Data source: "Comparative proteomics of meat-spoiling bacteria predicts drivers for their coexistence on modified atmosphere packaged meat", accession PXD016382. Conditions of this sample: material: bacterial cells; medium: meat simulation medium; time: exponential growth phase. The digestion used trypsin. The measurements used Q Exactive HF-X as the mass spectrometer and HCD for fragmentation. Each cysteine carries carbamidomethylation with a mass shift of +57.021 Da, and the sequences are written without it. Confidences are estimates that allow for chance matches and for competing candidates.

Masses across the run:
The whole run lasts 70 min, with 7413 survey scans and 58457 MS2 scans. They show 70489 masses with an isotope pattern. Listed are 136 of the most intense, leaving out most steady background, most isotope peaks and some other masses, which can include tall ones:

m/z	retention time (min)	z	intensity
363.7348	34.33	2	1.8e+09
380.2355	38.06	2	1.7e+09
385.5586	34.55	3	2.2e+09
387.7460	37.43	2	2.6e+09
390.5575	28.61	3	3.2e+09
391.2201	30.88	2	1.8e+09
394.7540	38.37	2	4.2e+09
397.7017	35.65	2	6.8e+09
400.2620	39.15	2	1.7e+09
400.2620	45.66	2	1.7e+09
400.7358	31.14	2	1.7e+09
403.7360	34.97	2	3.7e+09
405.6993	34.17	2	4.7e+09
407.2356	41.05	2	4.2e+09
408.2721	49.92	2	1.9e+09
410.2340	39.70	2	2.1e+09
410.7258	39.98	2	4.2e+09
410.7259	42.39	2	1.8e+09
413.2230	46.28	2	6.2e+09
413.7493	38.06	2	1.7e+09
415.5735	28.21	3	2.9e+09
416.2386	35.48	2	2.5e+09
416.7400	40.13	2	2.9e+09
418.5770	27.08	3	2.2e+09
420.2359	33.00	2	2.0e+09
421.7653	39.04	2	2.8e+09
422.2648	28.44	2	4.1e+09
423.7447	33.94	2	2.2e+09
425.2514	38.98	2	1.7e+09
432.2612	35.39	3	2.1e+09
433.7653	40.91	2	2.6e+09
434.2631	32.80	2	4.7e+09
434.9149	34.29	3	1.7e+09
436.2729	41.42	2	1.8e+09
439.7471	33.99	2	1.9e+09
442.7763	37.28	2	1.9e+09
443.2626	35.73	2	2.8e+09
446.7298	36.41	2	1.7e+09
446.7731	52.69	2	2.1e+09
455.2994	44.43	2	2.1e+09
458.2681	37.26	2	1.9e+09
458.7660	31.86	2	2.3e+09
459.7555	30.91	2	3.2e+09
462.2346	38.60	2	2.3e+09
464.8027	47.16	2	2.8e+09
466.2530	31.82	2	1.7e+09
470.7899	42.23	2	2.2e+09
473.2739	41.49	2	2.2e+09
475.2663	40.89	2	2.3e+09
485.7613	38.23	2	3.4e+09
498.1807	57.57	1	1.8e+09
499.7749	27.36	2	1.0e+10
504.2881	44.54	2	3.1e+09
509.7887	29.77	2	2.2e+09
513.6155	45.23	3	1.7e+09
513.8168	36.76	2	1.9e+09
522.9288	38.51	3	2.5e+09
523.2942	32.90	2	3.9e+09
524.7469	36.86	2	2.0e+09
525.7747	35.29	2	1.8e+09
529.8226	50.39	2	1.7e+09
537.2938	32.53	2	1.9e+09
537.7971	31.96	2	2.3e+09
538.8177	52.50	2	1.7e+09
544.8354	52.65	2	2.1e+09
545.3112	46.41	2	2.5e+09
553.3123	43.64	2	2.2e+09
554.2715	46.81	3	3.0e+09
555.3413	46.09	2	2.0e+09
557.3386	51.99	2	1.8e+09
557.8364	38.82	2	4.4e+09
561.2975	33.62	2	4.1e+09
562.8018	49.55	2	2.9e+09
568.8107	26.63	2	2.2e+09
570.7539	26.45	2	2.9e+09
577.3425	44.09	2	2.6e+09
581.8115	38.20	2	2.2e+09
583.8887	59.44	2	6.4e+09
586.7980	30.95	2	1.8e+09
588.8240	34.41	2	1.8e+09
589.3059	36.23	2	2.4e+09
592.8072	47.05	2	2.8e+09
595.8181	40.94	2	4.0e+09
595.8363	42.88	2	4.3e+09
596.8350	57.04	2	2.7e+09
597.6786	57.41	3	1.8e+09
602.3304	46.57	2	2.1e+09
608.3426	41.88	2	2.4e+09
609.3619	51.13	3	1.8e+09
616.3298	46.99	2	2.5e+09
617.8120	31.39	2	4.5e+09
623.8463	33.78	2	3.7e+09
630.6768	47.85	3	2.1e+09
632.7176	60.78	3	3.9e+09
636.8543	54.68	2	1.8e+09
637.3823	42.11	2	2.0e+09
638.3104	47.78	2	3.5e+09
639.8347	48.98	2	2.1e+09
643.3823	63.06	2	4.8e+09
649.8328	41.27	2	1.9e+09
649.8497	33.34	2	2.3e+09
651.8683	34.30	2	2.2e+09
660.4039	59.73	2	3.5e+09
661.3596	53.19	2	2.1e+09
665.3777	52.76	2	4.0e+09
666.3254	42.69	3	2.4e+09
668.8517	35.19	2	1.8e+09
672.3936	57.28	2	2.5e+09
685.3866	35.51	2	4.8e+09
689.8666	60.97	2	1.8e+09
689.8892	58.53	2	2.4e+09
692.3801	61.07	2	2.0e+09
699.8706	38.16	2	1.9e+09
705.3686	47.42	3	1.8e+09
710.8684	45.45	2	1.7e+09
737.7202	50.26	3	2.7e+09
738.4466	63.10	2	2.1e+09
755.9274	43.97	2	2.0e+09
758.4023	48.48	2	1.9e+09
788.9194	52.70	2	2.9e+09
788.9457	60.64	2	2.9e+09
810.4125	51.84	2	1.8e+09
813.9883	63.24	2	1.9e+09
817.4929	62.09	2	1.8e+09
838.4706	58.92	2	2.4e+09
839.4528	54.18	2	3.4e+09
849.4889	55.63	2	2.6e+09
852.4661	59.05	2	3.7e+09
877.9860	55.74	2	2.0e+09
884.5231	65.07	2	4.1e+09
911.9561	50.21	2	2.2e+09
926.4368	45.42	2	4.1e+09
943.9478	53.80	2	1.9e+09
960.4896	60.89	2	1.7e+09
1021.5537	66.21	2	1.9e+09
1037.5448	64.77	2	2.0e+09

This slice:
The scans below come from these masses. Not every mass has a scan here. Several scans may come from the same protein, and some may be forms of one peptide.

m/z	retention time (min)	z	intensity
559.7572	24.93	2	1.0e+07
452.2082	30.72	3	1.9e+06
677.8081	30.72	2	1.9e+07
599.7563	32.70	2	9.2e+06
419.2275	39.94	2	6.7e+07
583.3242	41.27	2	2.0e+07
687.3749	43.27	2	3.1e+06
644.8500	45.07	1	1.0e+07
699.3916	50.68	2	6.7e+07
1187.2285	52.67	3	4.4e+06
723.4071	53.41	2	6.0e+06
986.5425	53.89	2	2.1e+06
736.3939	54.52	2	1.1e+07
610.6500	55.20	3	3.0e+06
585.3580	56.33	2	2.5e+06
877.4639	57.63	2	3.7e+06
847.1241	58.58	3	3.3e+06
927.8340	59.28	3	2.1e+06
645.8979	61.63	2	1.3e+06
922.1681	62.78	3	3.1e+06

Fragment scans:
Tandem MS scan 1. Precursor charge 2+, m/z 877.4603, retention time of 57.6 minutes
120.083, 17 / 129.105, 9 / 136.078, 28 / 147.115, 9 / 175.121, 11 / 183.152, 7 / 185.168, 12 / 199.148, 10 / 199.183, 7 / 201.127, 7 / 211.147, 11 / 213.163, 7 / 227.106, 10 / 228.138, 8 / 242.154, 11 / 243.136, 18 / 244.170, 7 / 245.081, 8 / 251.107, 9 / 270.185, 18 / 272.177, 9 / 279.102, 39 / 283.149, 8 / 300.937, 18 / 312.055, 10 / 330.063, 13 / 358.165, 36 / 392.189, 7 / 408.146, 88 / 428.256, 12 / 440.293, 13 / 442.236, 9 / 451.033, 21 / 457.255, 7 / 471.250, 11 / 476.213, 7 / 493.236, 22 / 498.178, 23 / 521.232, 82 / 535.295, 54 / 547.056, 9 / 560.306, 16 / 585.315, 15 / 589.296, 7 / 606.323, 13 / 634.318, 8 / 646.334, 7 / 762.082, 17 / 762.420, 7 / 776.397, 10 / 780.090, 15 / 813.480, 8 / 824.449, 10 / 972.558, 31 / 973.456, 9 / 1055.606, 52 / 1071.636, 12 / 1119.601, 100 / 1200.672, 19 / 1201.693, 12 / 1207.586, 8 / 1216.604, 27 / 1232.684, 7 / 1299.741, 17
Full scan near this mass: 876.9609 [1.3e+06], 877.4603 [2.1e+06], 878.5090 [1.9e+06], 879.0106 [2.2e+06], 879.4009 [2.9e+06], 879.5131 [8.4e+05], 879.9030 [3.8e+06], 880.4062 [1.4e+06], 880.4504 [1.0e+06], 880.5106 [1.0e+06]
Best hit: YDELIPLM[Oxidation]VQPGSFK as its M+1 isotope (prob. 98%)
Protein: Uncharacterized protein (CNY62_00430, A0A1D2L5Z1)
Fragment assignments: 147.115 = y1; 535.295 = y5; 762.420 = y7; 1119.601 = y10; 560.306 = y10++; 1232.684 = y11; 279.102 = b2; 408.146 = b3; 521.232 = b4; 634.318 = b5; 129.105 = y1-H2O; 646.334 = y6-NH3; 1055.606 = y10-CH4SO; 251.107 = a2; 493.236 = a4; 606.323 = a5; 183.152 = int(IP-CO); 211.147 = int(IP); 228.138 = int(VQ); 243.136 = int(EL); 245.081 = int(DE); 358.165 = int(DEL); 457.255 = int(PLM[Oxidation]V); 471.250 = int(DELI); 585.315 = int(PLM[Oxidation]VQ); 120.083 = imm(F); 136.078 = imm(Y)

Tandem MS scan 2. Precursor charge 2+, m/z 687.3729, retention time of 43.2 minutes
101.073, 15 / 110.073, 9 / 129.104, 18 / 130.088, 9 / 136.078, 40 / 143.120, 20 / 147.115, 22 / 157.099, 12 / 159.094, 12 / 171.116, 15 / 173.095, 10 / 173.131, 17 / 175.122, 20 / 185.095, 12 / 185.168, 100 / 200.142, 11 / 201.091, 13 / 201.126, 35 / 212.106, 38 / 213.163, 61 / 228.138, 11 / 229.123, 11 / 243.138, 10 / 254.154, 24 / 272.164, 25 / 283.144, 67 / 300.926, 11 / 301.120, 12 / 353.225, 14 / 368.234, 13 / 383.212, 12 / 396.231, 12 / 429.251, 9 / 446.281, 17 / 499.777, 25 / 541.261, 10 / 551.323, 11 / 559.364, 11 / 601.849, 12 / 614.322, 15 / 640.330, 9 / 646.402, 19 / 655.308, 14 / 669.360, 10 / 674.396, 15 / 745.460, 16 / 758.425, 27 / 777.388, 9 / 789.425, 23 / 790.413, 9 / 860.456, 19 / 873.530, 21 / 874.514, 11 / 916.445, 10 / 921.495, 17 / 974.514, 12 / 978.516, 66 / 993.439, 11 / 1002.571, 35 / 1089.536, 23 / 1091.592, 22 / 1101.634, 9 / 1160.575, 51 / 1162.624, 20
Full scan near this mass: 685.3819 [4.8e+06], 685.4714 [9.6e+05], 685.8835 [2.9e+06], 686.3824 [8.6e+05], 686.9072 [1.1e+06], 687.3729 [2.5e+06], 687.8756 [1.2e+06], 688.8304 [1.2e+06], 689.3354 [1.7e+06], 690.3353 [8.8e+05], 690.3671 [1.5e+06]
Best hit: PNALGYAPASSLGR (prob. 90%)
Protein: Potassium-dependent GTPase involved in ribosome 30S assembly (yqeH, A0A1D2KYZ3)
Fragment assignments: 175.122 = y1; 758.425 = y8; 921.495 = y9; 978.516 = y10; 1091.592 = y11; 212.106 = b2; 283.144 = b3; 396.231 = b4; 368.234 = a4; 136.078 = imm(Y)

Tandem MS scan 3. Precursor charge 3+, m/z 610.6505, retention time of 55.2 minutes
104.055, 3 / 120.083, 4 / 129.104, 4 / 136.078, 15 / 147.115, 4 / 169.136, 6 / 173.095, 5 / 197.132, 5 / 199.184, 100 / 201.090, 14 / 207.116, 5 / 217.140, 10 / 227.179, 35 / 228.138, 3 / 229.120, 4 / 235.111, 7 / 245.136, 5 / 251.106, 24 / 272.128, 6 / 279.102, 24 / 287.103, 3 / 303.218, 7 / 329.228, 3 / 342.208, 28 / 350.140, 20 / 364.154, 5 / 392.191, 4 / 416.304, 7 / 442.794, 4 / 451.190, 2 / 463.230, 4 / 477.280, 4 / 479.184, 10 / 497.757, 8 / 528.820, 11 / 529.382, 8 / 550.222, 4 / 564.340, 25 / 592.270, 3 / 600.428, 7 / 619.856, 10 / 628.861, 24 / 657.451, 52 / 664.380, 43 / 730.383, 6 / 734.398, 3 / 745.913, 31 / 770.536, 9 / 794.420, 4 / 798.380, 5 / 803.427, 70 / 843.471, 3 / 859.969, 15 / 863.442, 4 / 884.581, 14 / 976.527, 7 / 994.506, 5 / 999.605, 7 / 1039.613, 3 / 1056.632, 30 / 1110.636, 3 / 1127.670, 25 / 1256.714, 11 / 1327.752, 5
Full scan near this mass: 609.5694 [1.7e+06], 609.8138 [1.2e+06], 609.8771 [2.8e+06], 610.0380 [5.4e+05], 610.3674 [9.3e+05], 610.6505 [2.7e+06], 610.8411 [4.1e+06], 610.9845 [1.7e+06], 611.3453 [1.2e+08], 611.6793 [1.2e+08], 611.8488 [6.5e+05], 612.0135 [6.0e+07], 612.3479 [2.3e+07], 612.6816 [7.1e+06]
Best hit: DDKNIAAQMLSDINGPK (prob. 60%) / none of these (prob. 40%)
Protein: Uncharacterized protein (CNY62_00430, A0A1D2L5Z1), if the peptide is right
Fragment assignments: 147.115 = y1; 730.383 = y7; 843.471 = y8; 104.055 = imm(M)

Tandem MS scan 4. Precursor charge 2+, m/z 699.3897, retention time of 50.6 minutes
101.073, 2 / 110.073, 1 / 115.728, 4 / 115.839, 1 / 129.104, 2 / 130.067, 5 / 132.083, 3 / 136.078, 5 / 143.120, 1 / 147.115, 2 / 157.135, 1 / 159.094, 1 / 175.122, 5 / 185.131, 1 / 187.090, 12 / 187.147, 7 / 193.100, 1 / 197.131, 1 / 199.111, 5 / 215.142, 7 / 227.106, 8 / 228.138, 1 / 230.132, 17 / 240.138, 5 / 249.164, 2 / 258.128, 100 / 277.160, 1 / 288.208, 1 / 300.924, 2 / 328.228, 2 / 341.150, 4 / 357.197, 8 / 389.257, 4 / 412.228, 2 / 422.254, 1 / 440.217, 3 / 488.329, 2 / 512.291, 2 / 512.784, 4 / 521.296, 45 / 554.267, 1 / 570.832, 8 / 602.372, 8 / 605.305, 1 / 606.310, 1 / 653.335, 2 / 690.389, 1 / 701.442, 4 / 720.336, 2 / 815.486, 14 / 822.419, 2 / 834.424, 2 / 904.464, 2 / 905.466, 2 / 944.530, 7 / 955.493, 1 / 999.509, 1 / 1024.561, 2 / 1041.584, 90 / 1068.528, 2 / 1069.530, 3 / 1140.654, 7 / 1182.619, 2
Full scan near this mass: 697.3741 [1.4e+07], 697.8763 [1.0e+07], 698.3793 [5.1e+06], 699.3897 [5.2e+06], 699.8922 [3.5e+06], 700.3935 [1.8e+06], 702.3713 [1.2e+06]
Best hit: AWVPENVNVTIR (prob. 99%)
Protein: Potassium-dependent GTPase involved in ribosome 30S assembly (yqeH, A0A1D2KYZ3)
Fragment assignments: 175.122 = y1; 288.208 = y2; 389.257 = y3; 488.329 = y4; 602.372 = y5; 701.442 = y6; 815.486 = y7; 944.530 = y8; 1041.584 = y9; 521.296 = y9++; 1140.654 = y10; 570.832 = y10++; 258.128 = b2; 357.197 = b3; 1024.561 = y9-NH3; 512.291 = y9-H2O++; 512.784 = y9-NH3++; 230.132 = a2; 690.389 = precursor-H2O++; 187.147 = int(TI-CO); 197.131 = int(VP); 199.111 = int(PE-CO); 215.142 = int(TI); 227.106 = int(PE); 341.150 = int(PEN); 440.217 = int(VPEN); 554.267 = int(PENVN); 653.335 = int(PENVNV); 159.094 = imm(W)

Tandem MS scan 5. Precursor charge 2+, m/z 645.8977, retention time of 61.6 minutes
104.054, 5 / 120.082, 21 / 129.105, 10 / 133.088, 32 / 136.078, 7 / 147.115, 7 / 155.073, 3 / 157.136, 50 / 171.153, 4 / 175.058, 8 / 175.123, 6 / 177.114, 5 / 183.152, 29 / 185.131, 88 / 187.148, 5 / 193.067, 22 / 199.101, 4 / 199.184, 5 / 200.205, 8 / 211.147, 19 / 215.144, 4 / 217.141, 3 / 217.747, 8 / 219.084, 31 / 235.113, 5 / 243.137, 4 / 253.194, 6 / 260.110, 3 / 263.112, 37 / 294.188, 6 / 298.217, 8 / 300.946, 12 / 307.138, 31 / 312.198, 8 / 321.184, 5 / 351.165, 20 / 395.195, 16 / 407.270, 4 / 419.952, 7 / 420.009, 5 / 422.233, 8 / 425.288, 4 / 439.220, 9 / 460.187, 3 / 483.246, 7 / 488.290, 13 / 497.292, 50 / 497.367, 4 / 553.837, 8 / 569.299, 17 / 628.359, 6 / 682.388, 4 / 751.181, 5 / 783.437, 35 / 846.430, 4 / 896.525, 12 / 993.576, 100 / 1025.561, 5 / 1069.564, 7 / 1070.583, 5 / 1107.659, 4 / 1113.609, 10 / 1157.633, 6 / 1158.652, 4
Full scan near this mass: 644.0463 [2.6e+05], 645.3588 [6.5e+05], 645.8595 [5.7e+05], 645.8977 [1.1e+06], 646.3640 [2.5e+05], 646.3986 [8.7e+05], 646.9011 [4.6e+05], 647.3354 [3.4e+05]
Best hit: AIIPLTIFTSSK (prob. 99%)
Protein: Divalent metal cation transporter MntH (mntH, A0A1D2KA37)
Fragment assignments: 147.115 = y1; 321.184 = y3; 422.233 = y4; 569.299 = y5; 682.388 = y6; 783.437 = y7; 896.525 = y8; 993.576 = y9; 497.292 = y9++; 553.837 = y10++; 185.131 = b2; 298.217 = b3; 129.105 = y1-H2O; 488.290 = y9-H2O++; 157.136 = a2; 183.152 = int(IP-CO); 187.148 = int(LT-CO); 211.147 = int(IP); 215.144 = int(LT); 294.188 = int(PLT-H2O); 312.198 = int(PLT); 120.082 = imm(F)

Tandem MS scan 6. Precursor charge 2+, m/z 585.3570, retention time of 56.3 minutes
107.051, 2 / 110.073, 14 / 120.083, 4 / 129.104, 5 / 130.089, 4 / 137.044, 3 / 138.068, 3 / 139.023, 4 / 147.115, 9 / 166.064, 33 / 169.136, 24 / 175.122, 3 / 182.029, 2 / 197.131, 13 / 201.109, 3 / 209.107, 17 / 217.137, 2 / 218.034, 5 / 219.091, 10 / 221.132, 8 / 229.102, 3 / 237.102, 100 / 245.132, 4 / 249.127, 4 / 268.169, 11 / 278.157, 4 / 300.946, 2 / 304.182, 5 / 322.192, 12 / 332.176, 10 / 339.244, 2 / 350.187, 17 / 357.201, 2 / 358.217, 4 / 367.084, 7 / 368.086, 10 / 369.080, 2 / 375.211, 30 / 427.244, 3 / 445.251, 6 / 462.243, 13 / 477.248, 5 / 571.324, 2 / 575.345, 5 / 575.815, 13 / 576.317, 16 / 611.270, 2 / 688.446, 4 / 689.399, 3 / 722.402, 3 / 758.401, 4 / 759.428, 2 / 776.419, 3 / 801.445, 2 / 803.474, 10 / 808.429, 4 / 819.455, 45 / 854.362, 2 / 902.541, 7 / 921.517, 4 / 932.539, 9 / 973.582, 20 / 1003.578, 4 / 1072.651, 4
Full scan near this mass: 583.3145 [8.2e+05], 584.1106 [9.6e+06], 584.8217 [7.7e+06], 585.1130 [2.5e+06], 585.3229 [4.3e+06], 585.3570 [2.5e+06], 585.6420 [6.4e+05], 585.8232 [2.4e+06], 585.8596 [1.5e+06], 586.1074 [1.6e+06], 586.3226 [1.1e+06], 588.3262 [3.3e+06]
Best hit: PVAVDLISSLR (prob. 99%)
Protein: Potassium-dependent GTPase involved in ribosome 30S assembly (yqeH, A0A1D2KYZ3)
Fragment assignments: 175.122 = y1; 688.446 = y6; 803.474 = y7; 902.541 = y8; 973.582 = y9; 1072.651 = y10; 197.131 = b2; 268.169 = b3; 358.217 = y3-NH3; 445.251 = y4-NH3; 169.136 = a2

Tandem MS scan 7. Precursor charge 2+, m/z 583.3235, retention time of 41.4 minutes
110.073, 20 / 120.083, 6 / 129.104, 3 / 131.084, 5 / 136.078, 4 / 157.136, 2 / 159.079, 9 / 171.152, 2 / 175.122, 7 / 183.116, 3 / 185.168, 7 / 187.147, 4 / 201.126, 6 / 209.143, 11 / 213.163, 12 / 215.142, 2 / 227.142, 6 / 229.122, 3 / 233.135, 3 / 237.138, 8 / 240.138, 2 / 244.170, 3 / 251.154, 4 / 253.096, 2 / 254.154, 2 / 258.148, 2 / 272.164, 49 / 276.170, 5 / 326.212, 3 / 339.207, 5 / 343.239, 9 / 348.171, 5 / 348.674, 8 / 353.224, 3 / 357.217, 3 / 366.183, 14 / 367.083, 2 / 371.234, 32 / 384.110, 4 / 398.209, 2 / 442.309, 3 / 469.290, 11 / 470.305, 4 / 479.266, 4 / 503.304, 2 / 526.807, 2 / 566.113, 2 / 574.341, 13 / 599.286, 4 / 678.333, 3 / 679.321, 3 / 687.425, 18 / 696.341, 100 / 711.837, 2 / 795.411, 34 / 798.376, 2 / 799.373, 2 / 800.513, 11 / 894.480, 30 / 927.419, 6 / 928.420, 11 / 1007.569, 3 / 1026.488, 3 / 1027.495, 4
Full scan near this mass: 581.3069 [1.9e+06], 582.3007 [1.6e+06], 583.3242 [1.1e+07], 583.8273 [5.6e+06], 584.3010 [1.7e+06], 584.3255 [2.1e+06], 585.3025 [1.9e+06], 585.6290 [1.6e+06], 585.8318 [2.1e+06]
Best hit: SAIVVPSYSSR (prob. 99%)
Protein: Uncharacterized protein (CNY62_00430, A0A1D2L5Z1)
Fragment assignments: 175.122 = y1; 599.286 = y5; 696.341 = y6; 348.674 = y6++; 795.411 = y7; 398.209 = y7++; 894.480 = y8; 1007.569 = y9; 159.079 = b2; 272.164 = b3; 371.234 = b4; 470.305 = b5; 678.333 = y6-H2O; 679.321 = y6-NH3; 254.154 = b3-H2O; 353.224 = b4-H2O; 131.084 = a2; 244.170 = a3; 343.239 = a4; 442.309 = a5; 185.168 = int(IV-CO); 213.163 = int(IV); 136.078 = imm(Y)
Probable co-eluting peptide: LDHLLAQSLR [z=2] - 229.122 = b2; 366.183 = b3; 479.266 = b4; 503.304 = y4; 574.341 = y5; 687.425 = y6; 800.513 = y7

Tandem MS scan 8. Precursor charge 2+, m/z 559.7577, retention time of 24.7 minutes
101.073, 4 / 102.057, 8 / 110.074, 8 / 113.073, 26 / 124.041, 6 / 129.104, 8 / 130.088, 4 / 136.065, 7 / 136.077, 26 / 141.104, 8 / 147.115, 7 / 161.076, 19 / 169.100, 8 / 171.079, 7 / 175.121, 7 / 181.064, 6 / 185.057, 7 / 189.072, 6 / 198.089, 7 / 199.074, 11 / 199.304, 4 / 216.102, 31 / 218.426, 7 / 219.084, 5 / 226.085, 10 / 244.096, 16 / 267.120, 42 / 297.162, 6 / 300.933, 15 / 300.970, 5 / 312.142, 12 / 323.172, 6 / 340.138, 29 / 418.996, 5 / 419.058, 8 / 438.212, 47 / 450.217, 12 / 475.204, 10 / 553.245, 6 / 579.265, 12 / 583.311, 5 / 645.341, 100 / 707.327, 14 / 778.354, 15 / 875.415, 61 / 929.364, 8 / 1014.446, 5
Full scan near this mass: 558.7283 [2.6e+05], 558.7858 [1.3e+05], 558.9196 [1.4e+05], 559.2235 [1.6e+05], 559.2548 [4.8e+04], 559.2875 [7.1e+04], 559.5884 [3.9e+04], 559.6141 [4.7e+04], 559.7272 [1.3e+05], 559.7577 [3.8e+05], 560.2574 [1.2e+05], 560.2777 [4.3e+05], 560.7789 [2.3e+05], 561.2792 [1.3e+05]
Best hit: NEPAQEMGSR (prob. 99%)
Protein: Uncharacterized protein (CNY62_00430, A0A1D2L5Z1)
Fragment assignments: 175.121 = y1; 450.217 = y4; 579.265 = y5; 707.327 = y6; 778.354 = y7; 875.415 = y8; 438.212 = y8++; 244.096 = b2; 226.085 = b2-H2O; 216.102 = a2; 297.162 = int(PAQ); 101.073 = imm(Q); 102.057 = imm(E)

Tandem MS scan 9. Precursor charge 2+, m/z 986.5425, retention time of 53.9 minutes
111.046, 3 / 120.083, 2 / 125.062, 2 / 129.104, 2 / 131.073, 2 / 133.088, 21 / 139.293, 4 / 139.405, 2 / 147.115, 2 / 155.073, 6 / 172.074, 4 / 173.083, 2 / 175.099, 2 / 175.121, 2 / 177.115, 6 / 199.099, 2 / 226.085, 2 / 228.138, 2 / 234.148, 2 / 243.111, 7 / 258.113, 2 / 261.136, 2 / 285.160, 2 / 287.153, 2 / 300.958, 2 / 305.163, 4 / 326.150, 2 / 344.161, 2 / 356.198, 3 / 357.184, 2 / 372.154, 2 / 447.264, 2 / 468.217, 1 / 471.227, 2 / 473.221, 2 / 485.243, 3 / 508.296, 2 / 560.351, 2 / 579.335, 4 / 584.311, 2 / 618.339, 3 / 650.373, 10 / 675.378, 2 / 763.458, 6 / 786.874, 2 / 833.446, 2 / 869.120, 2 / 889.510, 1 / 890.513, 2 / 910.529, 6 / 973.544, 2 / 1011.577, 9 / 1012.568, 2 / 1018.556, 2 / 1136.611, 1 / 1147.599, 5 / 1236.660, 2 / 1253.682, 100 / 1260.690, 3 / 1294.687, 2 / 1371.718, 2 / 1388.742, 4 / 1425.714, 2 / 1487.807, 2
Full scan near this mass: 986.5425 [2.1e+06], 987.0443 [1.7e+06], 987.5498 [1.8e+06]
Best hit: INQEVQLEETIDLNVSK (prob. 90%)
Protein: Uncharacterized protein (CNY62_00430, A0A1D2L5Z1)
Fragment assignments: 147.115 = y1; 234.148 = y2; 447.264 = y4; 560.351 = y5; 675.378 = y6; 889.510 = y8; 1018.556 = y9; 1147.599 = y10; 1260.690 = y11; 1388.742 = y12; 1487.807 = y13; 228.138 = b2; 356.198 = b3; 485.243 = b4; 584.311 = b5; 129.104 = y1-H2O; 1371.718 = y12-NH3; 468.217 = b4-NH3

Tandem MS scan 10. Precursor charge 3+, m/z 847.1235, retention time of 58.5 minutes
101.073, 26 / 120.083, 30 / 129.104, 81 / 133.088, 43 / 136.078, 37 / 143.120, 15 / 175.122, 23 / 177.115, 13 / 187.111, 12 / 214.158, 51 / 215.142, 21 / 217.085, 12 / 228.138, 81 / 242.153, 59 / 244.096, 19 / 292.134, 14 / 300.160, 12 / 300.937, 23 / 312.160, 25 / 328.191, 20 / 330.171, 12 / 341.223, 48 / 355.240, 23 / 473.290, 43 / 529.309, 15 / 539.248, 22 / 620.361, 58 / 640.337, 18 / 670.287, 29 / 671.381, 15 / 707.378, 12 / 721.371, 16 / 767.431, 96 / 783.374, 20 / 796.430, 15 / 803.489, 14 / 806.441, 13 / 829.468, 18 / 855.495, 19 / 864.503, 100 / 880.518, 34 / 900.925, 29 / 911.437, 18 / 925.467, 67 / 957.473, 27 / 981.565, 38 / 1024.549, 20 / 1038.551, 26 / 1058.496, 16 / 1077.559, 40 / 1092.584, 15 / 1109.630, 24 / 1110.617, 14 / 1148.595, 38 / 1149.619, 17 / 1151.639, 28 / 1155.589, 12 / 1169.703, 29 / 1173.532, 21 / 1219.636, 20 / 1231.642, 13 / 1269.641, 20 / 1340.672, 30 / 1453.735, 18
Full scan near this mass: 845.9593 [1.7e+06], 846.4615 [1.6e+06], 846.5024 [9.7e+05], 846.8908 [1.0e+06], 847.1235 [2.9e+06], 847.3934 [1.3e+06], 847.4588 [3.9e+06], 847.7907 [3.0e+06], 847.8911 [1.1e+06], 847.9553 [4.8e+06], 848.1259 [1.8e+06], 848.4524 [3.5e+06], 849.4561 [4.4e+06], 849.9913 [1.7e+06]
Best hit: EIKPVSYQLNEEQTLFFGGLAR (prob. 90%)
Protein: Potassium-dependent GTPase involved in ribosome 30S assembly (yqeH, A0A1D2KYZ3)
Fragment assignments: 175.122 = y1; 473.290 = y5; 620.361 = y6; 767.431 = y7; 880.518 = y8; 981.565 = y9; 1109.630 = y10; 177.115 = b3-H2O++; 215.142 = a2; 228.138 = int(GGL); 242.153 = int(GLA); 101.073 = imm(Q); 120.083 = imm(F); 136.078 = imm(Y)
Probable co-eluting peptide: VDIFAAGDVVDVTGTSK [z=2] - 328.191 = b3; 806.441 = y8; 1077.559 = y11; 1148.595 = y12; 1219.636 = y13

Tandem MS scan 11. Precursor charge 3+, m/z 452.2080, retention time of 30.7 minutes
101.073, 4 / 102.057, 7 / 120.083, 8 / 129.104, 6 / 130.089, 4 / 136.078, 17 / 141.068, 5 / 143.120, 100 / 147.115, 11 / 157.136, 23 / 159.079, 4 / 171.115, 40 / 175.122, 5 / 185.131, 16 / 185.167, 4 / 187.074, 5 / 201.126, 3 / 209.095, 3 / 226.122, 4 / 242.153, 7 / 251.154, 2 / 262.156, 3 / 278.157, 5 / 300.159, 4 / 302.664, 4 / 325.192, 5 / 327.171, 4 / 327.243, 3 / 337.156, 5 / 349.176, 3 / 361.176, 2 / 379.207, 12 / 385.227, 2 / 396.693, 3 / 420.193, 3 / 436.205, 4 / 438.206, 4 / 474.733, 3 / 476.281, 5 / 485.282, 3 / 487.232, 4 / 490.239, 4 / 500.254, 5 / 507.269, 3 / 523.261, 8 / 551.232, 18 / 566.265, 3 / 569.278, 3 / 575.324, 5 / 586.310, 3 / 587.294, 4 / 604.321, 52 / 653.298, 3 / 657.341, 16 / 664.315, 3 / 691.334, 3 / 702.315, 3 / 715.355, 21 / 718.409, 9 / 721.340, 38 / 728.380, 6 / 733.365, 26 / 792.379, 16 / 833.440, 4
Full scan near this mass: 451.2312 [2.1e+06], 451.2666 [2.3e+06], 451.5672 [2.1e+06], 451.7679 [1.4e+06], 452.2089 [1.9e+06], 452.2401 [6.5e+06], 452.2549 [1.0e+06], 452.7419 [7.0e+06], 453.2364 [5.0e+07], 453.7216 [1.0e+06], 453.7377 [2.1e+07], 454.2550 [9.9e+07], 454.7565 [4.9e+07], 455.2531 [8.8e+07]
Best hit: RIDDSDSDFER (prob. 90%)
Protein: Uncharacterized protein (CNY62_00430, A0A1D2L5Z1)
Fragment assignments: 175.122 = y1; 226.122 = y3++; 566.265 = y4; 653.298 = y5; 385.227 = b3; 500.254 = b4; 702.315 = b6; 569.278 = b5-H2O; 102.057 = imm(E); 120.083 = imm(F)
Probable co-eluting peptide: GIEPQTMK [z=2] - 147.115 = y1; 171.115 = b2; 278.157 = y2; 300.159 = b3; 379.207 = y3; 507.269 = y4; 604.321 = y5; 733.365 = y6

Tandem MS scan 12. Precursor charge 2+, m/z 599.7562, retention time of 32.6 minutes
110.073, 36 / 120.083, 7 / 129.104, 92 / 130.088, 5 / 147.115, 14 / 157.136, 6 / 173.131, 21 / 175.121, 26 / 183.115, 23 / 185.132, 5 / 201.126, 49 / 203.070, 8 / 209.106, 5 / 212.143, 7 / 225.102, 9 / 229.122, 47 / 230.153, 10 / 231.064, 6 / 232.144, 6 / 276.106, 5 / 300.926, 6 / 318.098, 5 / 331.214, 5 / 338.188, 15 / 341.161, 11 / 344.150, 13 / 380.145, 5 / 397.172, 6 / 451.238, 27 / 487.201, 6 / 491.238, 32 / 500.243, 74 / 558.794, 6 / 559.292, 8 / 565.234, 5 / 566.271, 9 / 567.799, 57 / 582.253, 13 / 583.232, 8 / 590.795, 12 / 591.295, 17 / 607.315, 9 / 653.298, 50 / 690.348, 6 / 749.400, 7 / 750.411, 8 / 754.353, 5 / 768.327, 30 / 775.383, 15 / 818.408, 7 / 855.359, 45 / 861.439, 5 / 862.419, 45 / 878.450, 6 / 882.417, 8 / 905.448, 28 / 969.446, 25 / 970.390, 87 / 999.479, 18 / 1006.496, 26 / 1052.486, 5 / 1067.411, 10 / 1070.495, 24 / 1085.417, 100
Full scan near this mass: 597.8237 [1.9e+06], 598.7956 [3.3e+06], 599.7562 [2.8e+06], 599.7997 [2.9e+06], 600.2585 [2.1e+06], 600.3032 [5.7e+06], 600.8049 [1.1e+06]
Relative to scan 11, the neutral mass is about 156.10 Da lighter. Recurring here: scan 11's y1, y4 and y5. Shifted by that mass: scan 11's b3 to 229.122 (b2 here), b4 to 344.150 (b3 here).
Best hit: IDDSDSDFER (prob. 99%)
Protein: Uncharacterized protein (CNY62_00430, A0A1D2L5Z1)
Fragment assignments: 175.121 = y1; 451.238 = y3; 566.271 = y4; 653.298 = y5; 768.327 = y6; 855.359 = y7; 970.390 = y8; 1085.417 = y9; 229.122 = b2; 344.150 = b3; 1067.411 = y9-H2O; 201.126 = a2; 318.098 = int(DDS); 120.083 = imm(F)
Probable co-eluting peptide: KTSGAM[Oxidation]MMLGR [z=2] - 230.153 = b2; 232.144 = y2; 607.315 = y5; 754.353 = y6; 882.417 = y8; 969.446 = y9; 1070.495 = y10

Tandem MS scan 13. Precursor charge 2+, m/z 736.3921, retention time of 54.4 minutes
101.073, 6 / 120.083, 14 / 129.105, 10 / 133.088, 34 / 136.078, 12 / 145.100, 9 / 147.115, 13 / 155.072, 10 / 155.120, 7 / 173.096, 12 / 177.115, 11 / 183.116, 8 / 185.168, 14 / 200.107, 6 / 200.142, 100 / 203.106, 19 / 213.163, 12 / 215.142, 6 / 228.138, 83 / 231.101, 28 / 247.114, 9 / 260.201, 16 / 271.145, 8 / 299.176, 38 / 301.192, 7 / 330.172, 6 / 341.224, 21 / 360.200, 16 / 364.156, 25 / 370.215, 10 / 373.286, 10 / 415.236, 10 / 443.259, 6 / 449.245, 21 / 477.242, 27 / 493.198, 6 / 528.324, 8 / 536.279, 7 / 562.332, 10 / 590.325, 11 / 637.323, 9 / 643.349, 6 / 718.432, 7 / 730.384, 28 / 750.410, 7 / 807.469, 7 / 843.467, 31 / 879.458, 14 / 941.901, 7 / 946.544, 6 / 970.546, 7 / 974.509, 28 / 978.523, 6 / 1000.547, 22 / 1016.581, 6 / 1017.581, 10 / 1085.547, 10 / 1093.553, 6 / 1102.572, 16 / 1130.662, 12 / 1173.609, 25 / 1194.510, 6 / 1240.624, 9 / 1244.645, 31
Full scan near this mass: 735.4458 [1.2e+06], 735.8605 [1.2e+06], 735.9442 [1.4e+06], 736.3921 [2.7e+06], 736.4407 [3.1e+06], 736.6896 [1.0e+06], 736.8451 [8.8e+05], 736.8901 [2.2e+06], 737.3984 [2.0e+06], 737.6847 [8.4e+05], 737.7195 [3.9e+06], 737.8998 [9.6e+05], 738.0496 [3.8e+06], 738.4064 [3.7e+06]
Best hit: NIAAQMLSDINGPK (prob. 99%)
Protein: Uncharacterized protein (CNY62_00430, A0A1D2L5Z1)
Fragment assignments: 147.115 = y1; 301.192 = y3; 415.236 = y4; 528.324 = y5; 643.349 = y6; 730.384 = y7; 843.467 = y8; 974.509 = y9; 1102.572 = y10; 1173.609 = y11; 1244.645 = y12; 228.138 = b2; 299.176 = b3; 370.215 = b4; 129.105 = y1-H2O; 1085.547 = y10-NH3; 200.142 = a2; 200.107 = int(AQ); 271.145 = int(AAQ); 101.073 = imm(Q)

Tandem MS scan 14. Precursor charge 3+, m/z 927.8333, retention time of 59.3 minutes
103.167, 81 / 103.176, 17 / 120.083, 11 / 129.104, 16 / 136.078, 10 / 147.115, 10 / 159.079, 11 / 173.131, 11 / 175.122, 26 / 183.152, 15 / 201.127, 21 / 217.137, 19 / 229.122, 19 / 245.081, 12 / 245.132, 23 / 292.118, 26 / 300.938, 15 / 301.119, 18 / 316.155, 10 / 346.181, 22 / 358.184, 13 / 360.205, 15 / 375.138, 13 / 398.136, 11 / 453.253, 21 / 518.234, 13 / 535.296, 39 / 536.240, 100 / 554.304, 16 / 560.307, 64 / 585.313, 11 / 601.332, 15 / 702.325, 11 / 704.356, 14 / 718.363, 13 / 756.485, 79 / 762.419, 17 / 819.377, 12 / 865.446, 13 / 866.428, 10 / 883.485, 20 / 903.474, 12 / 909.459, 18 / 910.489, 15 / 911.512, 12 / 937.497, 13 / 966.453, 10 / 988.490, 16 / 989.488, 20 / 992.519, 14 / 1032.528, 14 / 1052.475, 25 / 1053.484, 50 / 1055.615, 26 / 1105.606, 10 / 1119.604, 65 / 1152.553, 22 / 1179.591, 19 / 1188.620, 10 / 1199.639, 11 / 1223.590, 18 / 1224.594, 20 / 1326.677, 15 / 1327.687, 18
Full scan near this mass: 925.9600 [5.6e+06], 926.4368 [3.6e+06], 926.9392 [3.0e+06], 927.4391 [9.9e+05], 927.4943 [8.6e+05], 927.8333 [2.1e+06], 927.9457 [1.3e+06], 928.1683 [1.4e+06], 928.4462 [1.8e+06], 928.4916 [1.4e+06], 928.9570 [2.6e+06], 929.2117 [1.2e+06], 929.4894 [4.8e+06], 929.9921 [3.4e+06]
Best hit: ISDQLTLEKYDELIPLM[Oxidation]VQPGSFK as its M+1 isotope (prob. 90%)
Protein: Uncharacterized protein (CNY62_00430, A0A1D2L5Z1)
Fragment assignments: 147.115 = y1; 535.296 = y5; 762.419 = y7; 909.459 = y8; 1119.604 = y10; 560.307 = y10++; 201.127 = b2; 316.155 = b3; 718.363 = b12++; 129.104 = y1-H2O; 173.131 = a2; 358.184 = int(PLM[Oxidation]); 536.240 = int(EKYD); 585.313 = int(PLM[Oxidation]VQ); 120.083 = imm(F); 136.078 = imm(Y)

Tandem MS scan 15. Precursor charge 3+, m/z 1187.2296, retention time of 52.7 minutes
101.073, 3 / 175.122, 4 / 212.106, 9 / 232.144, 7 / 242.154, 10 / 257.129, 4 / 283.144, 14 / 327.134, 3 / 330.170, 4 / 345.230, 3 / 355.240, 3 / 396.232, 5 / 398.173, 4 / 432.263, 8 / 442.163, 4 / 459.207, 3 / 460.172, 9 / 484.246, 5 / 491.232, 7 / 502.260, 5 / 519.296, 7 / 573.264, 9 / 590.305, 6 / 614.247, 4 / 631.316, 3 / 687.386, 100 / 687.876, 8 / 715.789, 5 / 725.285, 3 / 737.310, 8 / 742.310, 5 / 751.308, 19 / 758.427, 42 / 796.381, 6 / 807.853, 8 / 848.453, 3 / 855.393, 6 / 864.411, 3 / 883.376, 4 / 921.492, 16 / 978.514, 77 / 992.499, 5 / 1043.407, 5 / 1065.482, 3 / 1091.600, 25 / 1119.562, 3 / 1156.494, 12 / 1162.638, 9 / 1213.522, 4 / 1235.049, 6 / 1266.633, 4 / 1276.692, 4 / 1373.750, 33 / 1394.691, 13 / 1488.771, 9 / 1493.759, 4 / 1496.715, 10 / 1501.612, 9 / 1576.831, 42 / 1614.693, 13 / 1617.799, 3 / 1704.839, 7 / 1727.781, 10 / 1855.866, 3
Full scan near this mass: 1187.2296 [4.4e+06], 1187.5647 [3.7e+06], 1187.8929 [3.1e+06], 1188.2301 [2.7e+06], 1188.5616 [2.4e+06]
Relative to scan 2, the neutral mass is about 2185.94 Da heavier. Recurring here: that scan's y1, y8, y9, y10 and y11.
Best hit: MENEELHCIGCGAIIQSEDPNALGYAPASSLGR (prob. 99%)
Protein: Potassium-dependent GTPase involved in ribosome 30S assembly (yqeH, A0A1D2KYZ3)
Fragment assignments: 175.122 = y1; 232.144 = y2; 345.230 = y3; 432.263 = y4; 519.296 = y5; 687.386 = y7; 758.427 = y8; 921.492 = y9; 978.514 = y10; 1091.600 = y11; 1162.638 = y12; 1276.692 = y13; 1373.750 = y14; 1488.771 = y15; 1617.799 = y16; 1704.839 = y17; 883.376 = b7; 1043.407 = b8; 1156.494 = b9; 1213.522 = b10; 715.789 = b12++; 1501.612 = b13; 751.308 = b13++; 1614.693 = b14; 807.853 = b14++; 1727.781 = b15; 1235.049 = b22++; 855.393 = b15-H2O++; 212.106 = int(PN); 242.154 = int(IQ); 283.144 = int(PNA); 327.134 = int(DPN); 355.240 = int(IIQ); 396.232 = int(PNAL); 398.173 = int(DPNA); 460.172 = int(QSED); 101.073 = imm(Q)

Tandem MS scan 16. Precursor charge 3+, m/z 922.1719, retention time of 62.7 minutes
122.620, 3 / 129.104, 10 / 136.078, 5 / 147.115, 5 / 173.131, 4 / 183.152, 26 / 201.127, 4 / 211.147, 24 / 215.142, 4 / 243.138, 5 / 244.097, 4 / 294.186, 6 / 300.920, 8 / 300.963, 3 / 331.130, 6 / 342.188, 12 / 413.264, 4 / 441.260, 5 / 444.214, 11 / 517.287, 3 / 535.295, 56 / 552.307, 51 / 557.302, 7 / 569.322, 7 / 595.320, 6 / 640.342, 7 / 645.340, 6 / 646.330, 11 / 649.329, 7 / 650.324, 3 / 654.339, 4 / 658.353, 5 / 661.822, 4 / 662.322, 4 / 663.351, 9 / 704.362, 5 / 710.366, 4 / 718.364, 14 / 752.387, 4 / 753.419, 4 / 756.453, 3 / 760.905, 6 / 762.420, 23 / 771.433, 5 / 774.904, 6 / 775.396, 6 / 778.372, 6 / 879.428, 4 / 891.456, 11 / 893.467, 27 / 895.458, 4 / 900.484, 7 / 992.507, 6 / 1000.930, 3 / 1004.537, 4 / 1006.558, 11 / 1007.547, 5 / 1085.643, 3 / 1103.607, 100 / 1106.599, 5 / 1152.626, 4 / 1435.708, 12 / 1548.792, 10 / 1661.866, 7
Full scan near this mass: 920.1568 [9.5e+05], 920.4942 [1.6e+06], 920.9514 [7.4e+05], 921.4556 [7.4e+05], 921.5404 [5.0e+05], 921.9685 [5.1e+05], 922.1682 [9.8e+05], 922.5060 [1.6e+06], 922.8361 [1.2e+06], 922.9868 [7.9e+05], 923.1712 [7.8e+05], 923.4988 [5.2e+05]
Best hit: ISDQLTLEKYDELIPLMVQPGSFK (prob. 99%)
Protein: Uncharacterized protein (CNY62_00430, A0A1D2L5Z1)
Fragment assignments: 147.115 = y1; 294.186 = y2; 535.295 = y5; 663.351 = y6; 762.420 = y7; 893.467 = y8; 1006.558 = y9; 1103.607 = y10; 552.307 = y10++; 201.127 = b2; 444.214 = b4; 557.302 = b5; 658.353 = b6; 771.433 = b7; 900.484 = b8; 1435.708 = b12; 718.364 = b12++; 1548.792 = b13; 774.904 = b13++; 1661.866 = b14; 129.104 = y1-H2O; 517.287 = y5-H2O; 645.340 = y6-H2O; 646.330 = y6-NH3; 1152.626 = y20-NH3++; 640.342 = b6-H2O; 753.419 = b7-H2O; 1106.599 = b19-H2O++; 173.131 = a2; 183.152 = int(IP-CO); 211.147 = int(IP); 215.142 = int(LT); 243.138 = int(LE); 244.097 = int(DQ); 331.130 = int(SDQ); 342.188 = int(PLM); 441.260 = int(PLMV); 569.322 = int(PLMVQ); 136.078 = imm(Y)

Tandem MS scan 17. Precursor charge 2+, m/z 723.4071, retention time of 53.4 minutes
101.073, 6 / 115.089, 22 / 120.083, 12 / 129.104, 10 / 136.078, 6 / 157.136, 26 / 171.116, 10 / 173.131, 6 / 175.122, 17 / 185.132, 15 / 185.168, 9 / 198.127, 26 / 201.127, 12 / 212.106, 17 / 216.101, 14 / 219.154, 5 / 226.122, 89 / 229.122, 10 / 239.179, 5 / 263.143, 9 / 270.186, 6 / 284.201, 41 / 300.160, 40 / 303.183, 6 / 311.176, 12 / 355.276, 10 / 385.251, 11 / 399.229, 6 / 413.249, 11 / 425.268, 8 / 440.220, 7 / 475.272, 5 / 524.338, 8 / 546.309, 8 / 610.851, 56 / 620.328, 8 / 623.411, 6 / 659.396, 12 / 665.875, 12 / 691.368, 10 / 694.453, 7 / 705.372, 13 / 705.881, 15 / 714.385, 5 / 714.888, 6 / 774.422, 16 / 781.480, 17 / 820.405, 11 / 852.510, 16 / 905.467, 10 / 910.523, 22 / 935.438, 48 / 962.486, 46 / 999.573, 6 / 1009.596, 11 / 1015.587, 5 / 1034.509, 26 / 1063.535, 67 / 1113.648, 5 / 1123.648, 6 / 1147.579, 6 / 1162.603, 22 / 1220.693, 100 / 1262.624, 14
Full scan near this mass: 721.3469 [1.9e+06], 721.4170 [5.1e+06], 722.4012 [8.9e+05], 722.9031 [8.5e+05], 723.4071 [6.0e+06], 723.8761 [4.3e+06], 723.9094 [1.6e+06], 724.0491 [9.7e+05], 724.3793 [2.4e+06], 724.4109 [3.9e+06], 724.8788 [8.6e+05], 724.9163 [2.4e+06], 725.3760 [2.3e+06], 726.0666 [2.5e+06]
Best hit: LGIVTGMDLAQATR (prob. 99%)
Protein: Divalent metal cation transporter MntH (mntH, A0A1D2KA37)
Fragment assignments: 175.122 = y1; 475.272 = y4; 546.309 = y5; 659.396 = y6; 774.422 = y7; 905.467 = y8; 962.486 = y9; 1063.535 = y10; 1162.603 = y11; 171.116 = b2; 284.201 = b3; 714.888 = precursor-NH3++; 270.186 = int(GIV); 101.073 = imm(Q)
Probable co-eluting peptide: AIDLVDEACATIR [z=2] - 185.132 = b2; 300.160 = b3; 413.249 = b4; 620.328 = y5; 691.368 = y6; 935.438 = y8; 1034.509 = y9; 1262.624 = y11

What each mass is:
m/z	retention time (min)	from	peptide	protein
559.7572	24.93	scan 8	NEPAQEMGSR	Uncharacterized protein (A0A1D2L5Z1)
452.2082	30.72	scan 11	RIDDSDSDFER	Uncharacterized protein (A0A1D2L5Z1)
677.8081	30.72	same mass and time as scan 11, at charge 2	RIDDSDSDFER	Uncharacterized protein (A0A1D2L5Z1)
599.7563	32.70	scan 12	IDDSDSDFER	Uncharacterized protein (A0A1D2L5Z1)
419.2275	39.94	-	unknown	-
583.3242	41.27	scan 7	SAIVVPSYSSR	Uncharacterized protein (A0A1D2L5Z1)
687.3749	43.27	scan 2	PNALGYAPASSLGR	yqeH
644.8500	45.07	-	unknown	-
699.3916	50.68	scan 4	AWVPENVNVTIR	yqeH
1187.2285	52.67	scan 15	MENEELHCIGCGAIIQSEDPNALGYAPASSLGR	yqeH
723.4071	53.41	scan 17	LGIVTGMDLAQATR	mntH
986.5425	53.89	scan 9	INQEVQLEETIDLNVSK	Uncharacterized protein (A0A1D2L5Z1)
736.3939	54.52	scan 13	NIAAQMLSDINGPK	Uncharacterized protein (A0A1D2L5Z1)
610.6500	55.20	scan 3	DDKNIAAQMLSDINGPK (uncertain)	Uncharacterized protein (A0A1D2L5Z1), if the peptide is right
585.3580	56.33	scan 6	PVAVDLISSLR	yqeH
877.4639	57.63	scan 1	YDELIPLM[Oxidation]VQPGSFK as its M+1 isotope	Uncharacterized protein (A0A1D2L5Z1)
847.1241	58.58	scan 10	EIKPVSYQLNEEQTLFFGGLAR	yqeH
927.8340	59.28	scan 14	ISDQLTLEKYDELIPLM[Oxidation]VQPGSFK as its M+1 isotope	Uncharacterized protein (A0A1D2L5Z1)
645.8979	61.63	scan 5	AIIPLTIFTSSK	mntH
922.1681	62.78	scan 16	ISDQLTLEKYDELIPLMVQPGSFK	Uncharacterized protein (A0A1D2L5Z1)

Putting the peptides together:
- Scans 1, 7, 8, 9, 11, 12, 13, 14 and 16: 8 peptides of Uncharacterized protein (CNY62_00430, A0A1D2L5Z1). These scans cover residues 83-92, 135-158, 177-190, 211-221, 275-291 and 431-441 of its 516 residues. Scan 3 may belong here too.
- Scans 2, 4, 6, 10 and 15: 5 peptides of Potassium-dependent GTPase involved in ribosome 30S assembly (yqeH, A0A1D2KYZ3). These scans cover residues 1-33, 134-144, 244-265 and 351-362 of its 366 residues.
- Scans 5 and 17: 2 peptides of Divalent metal cation transporter MntH (mntH, A0A1D2KA37). These scans cover residues 96-109 and 405-416 of its 452 residues.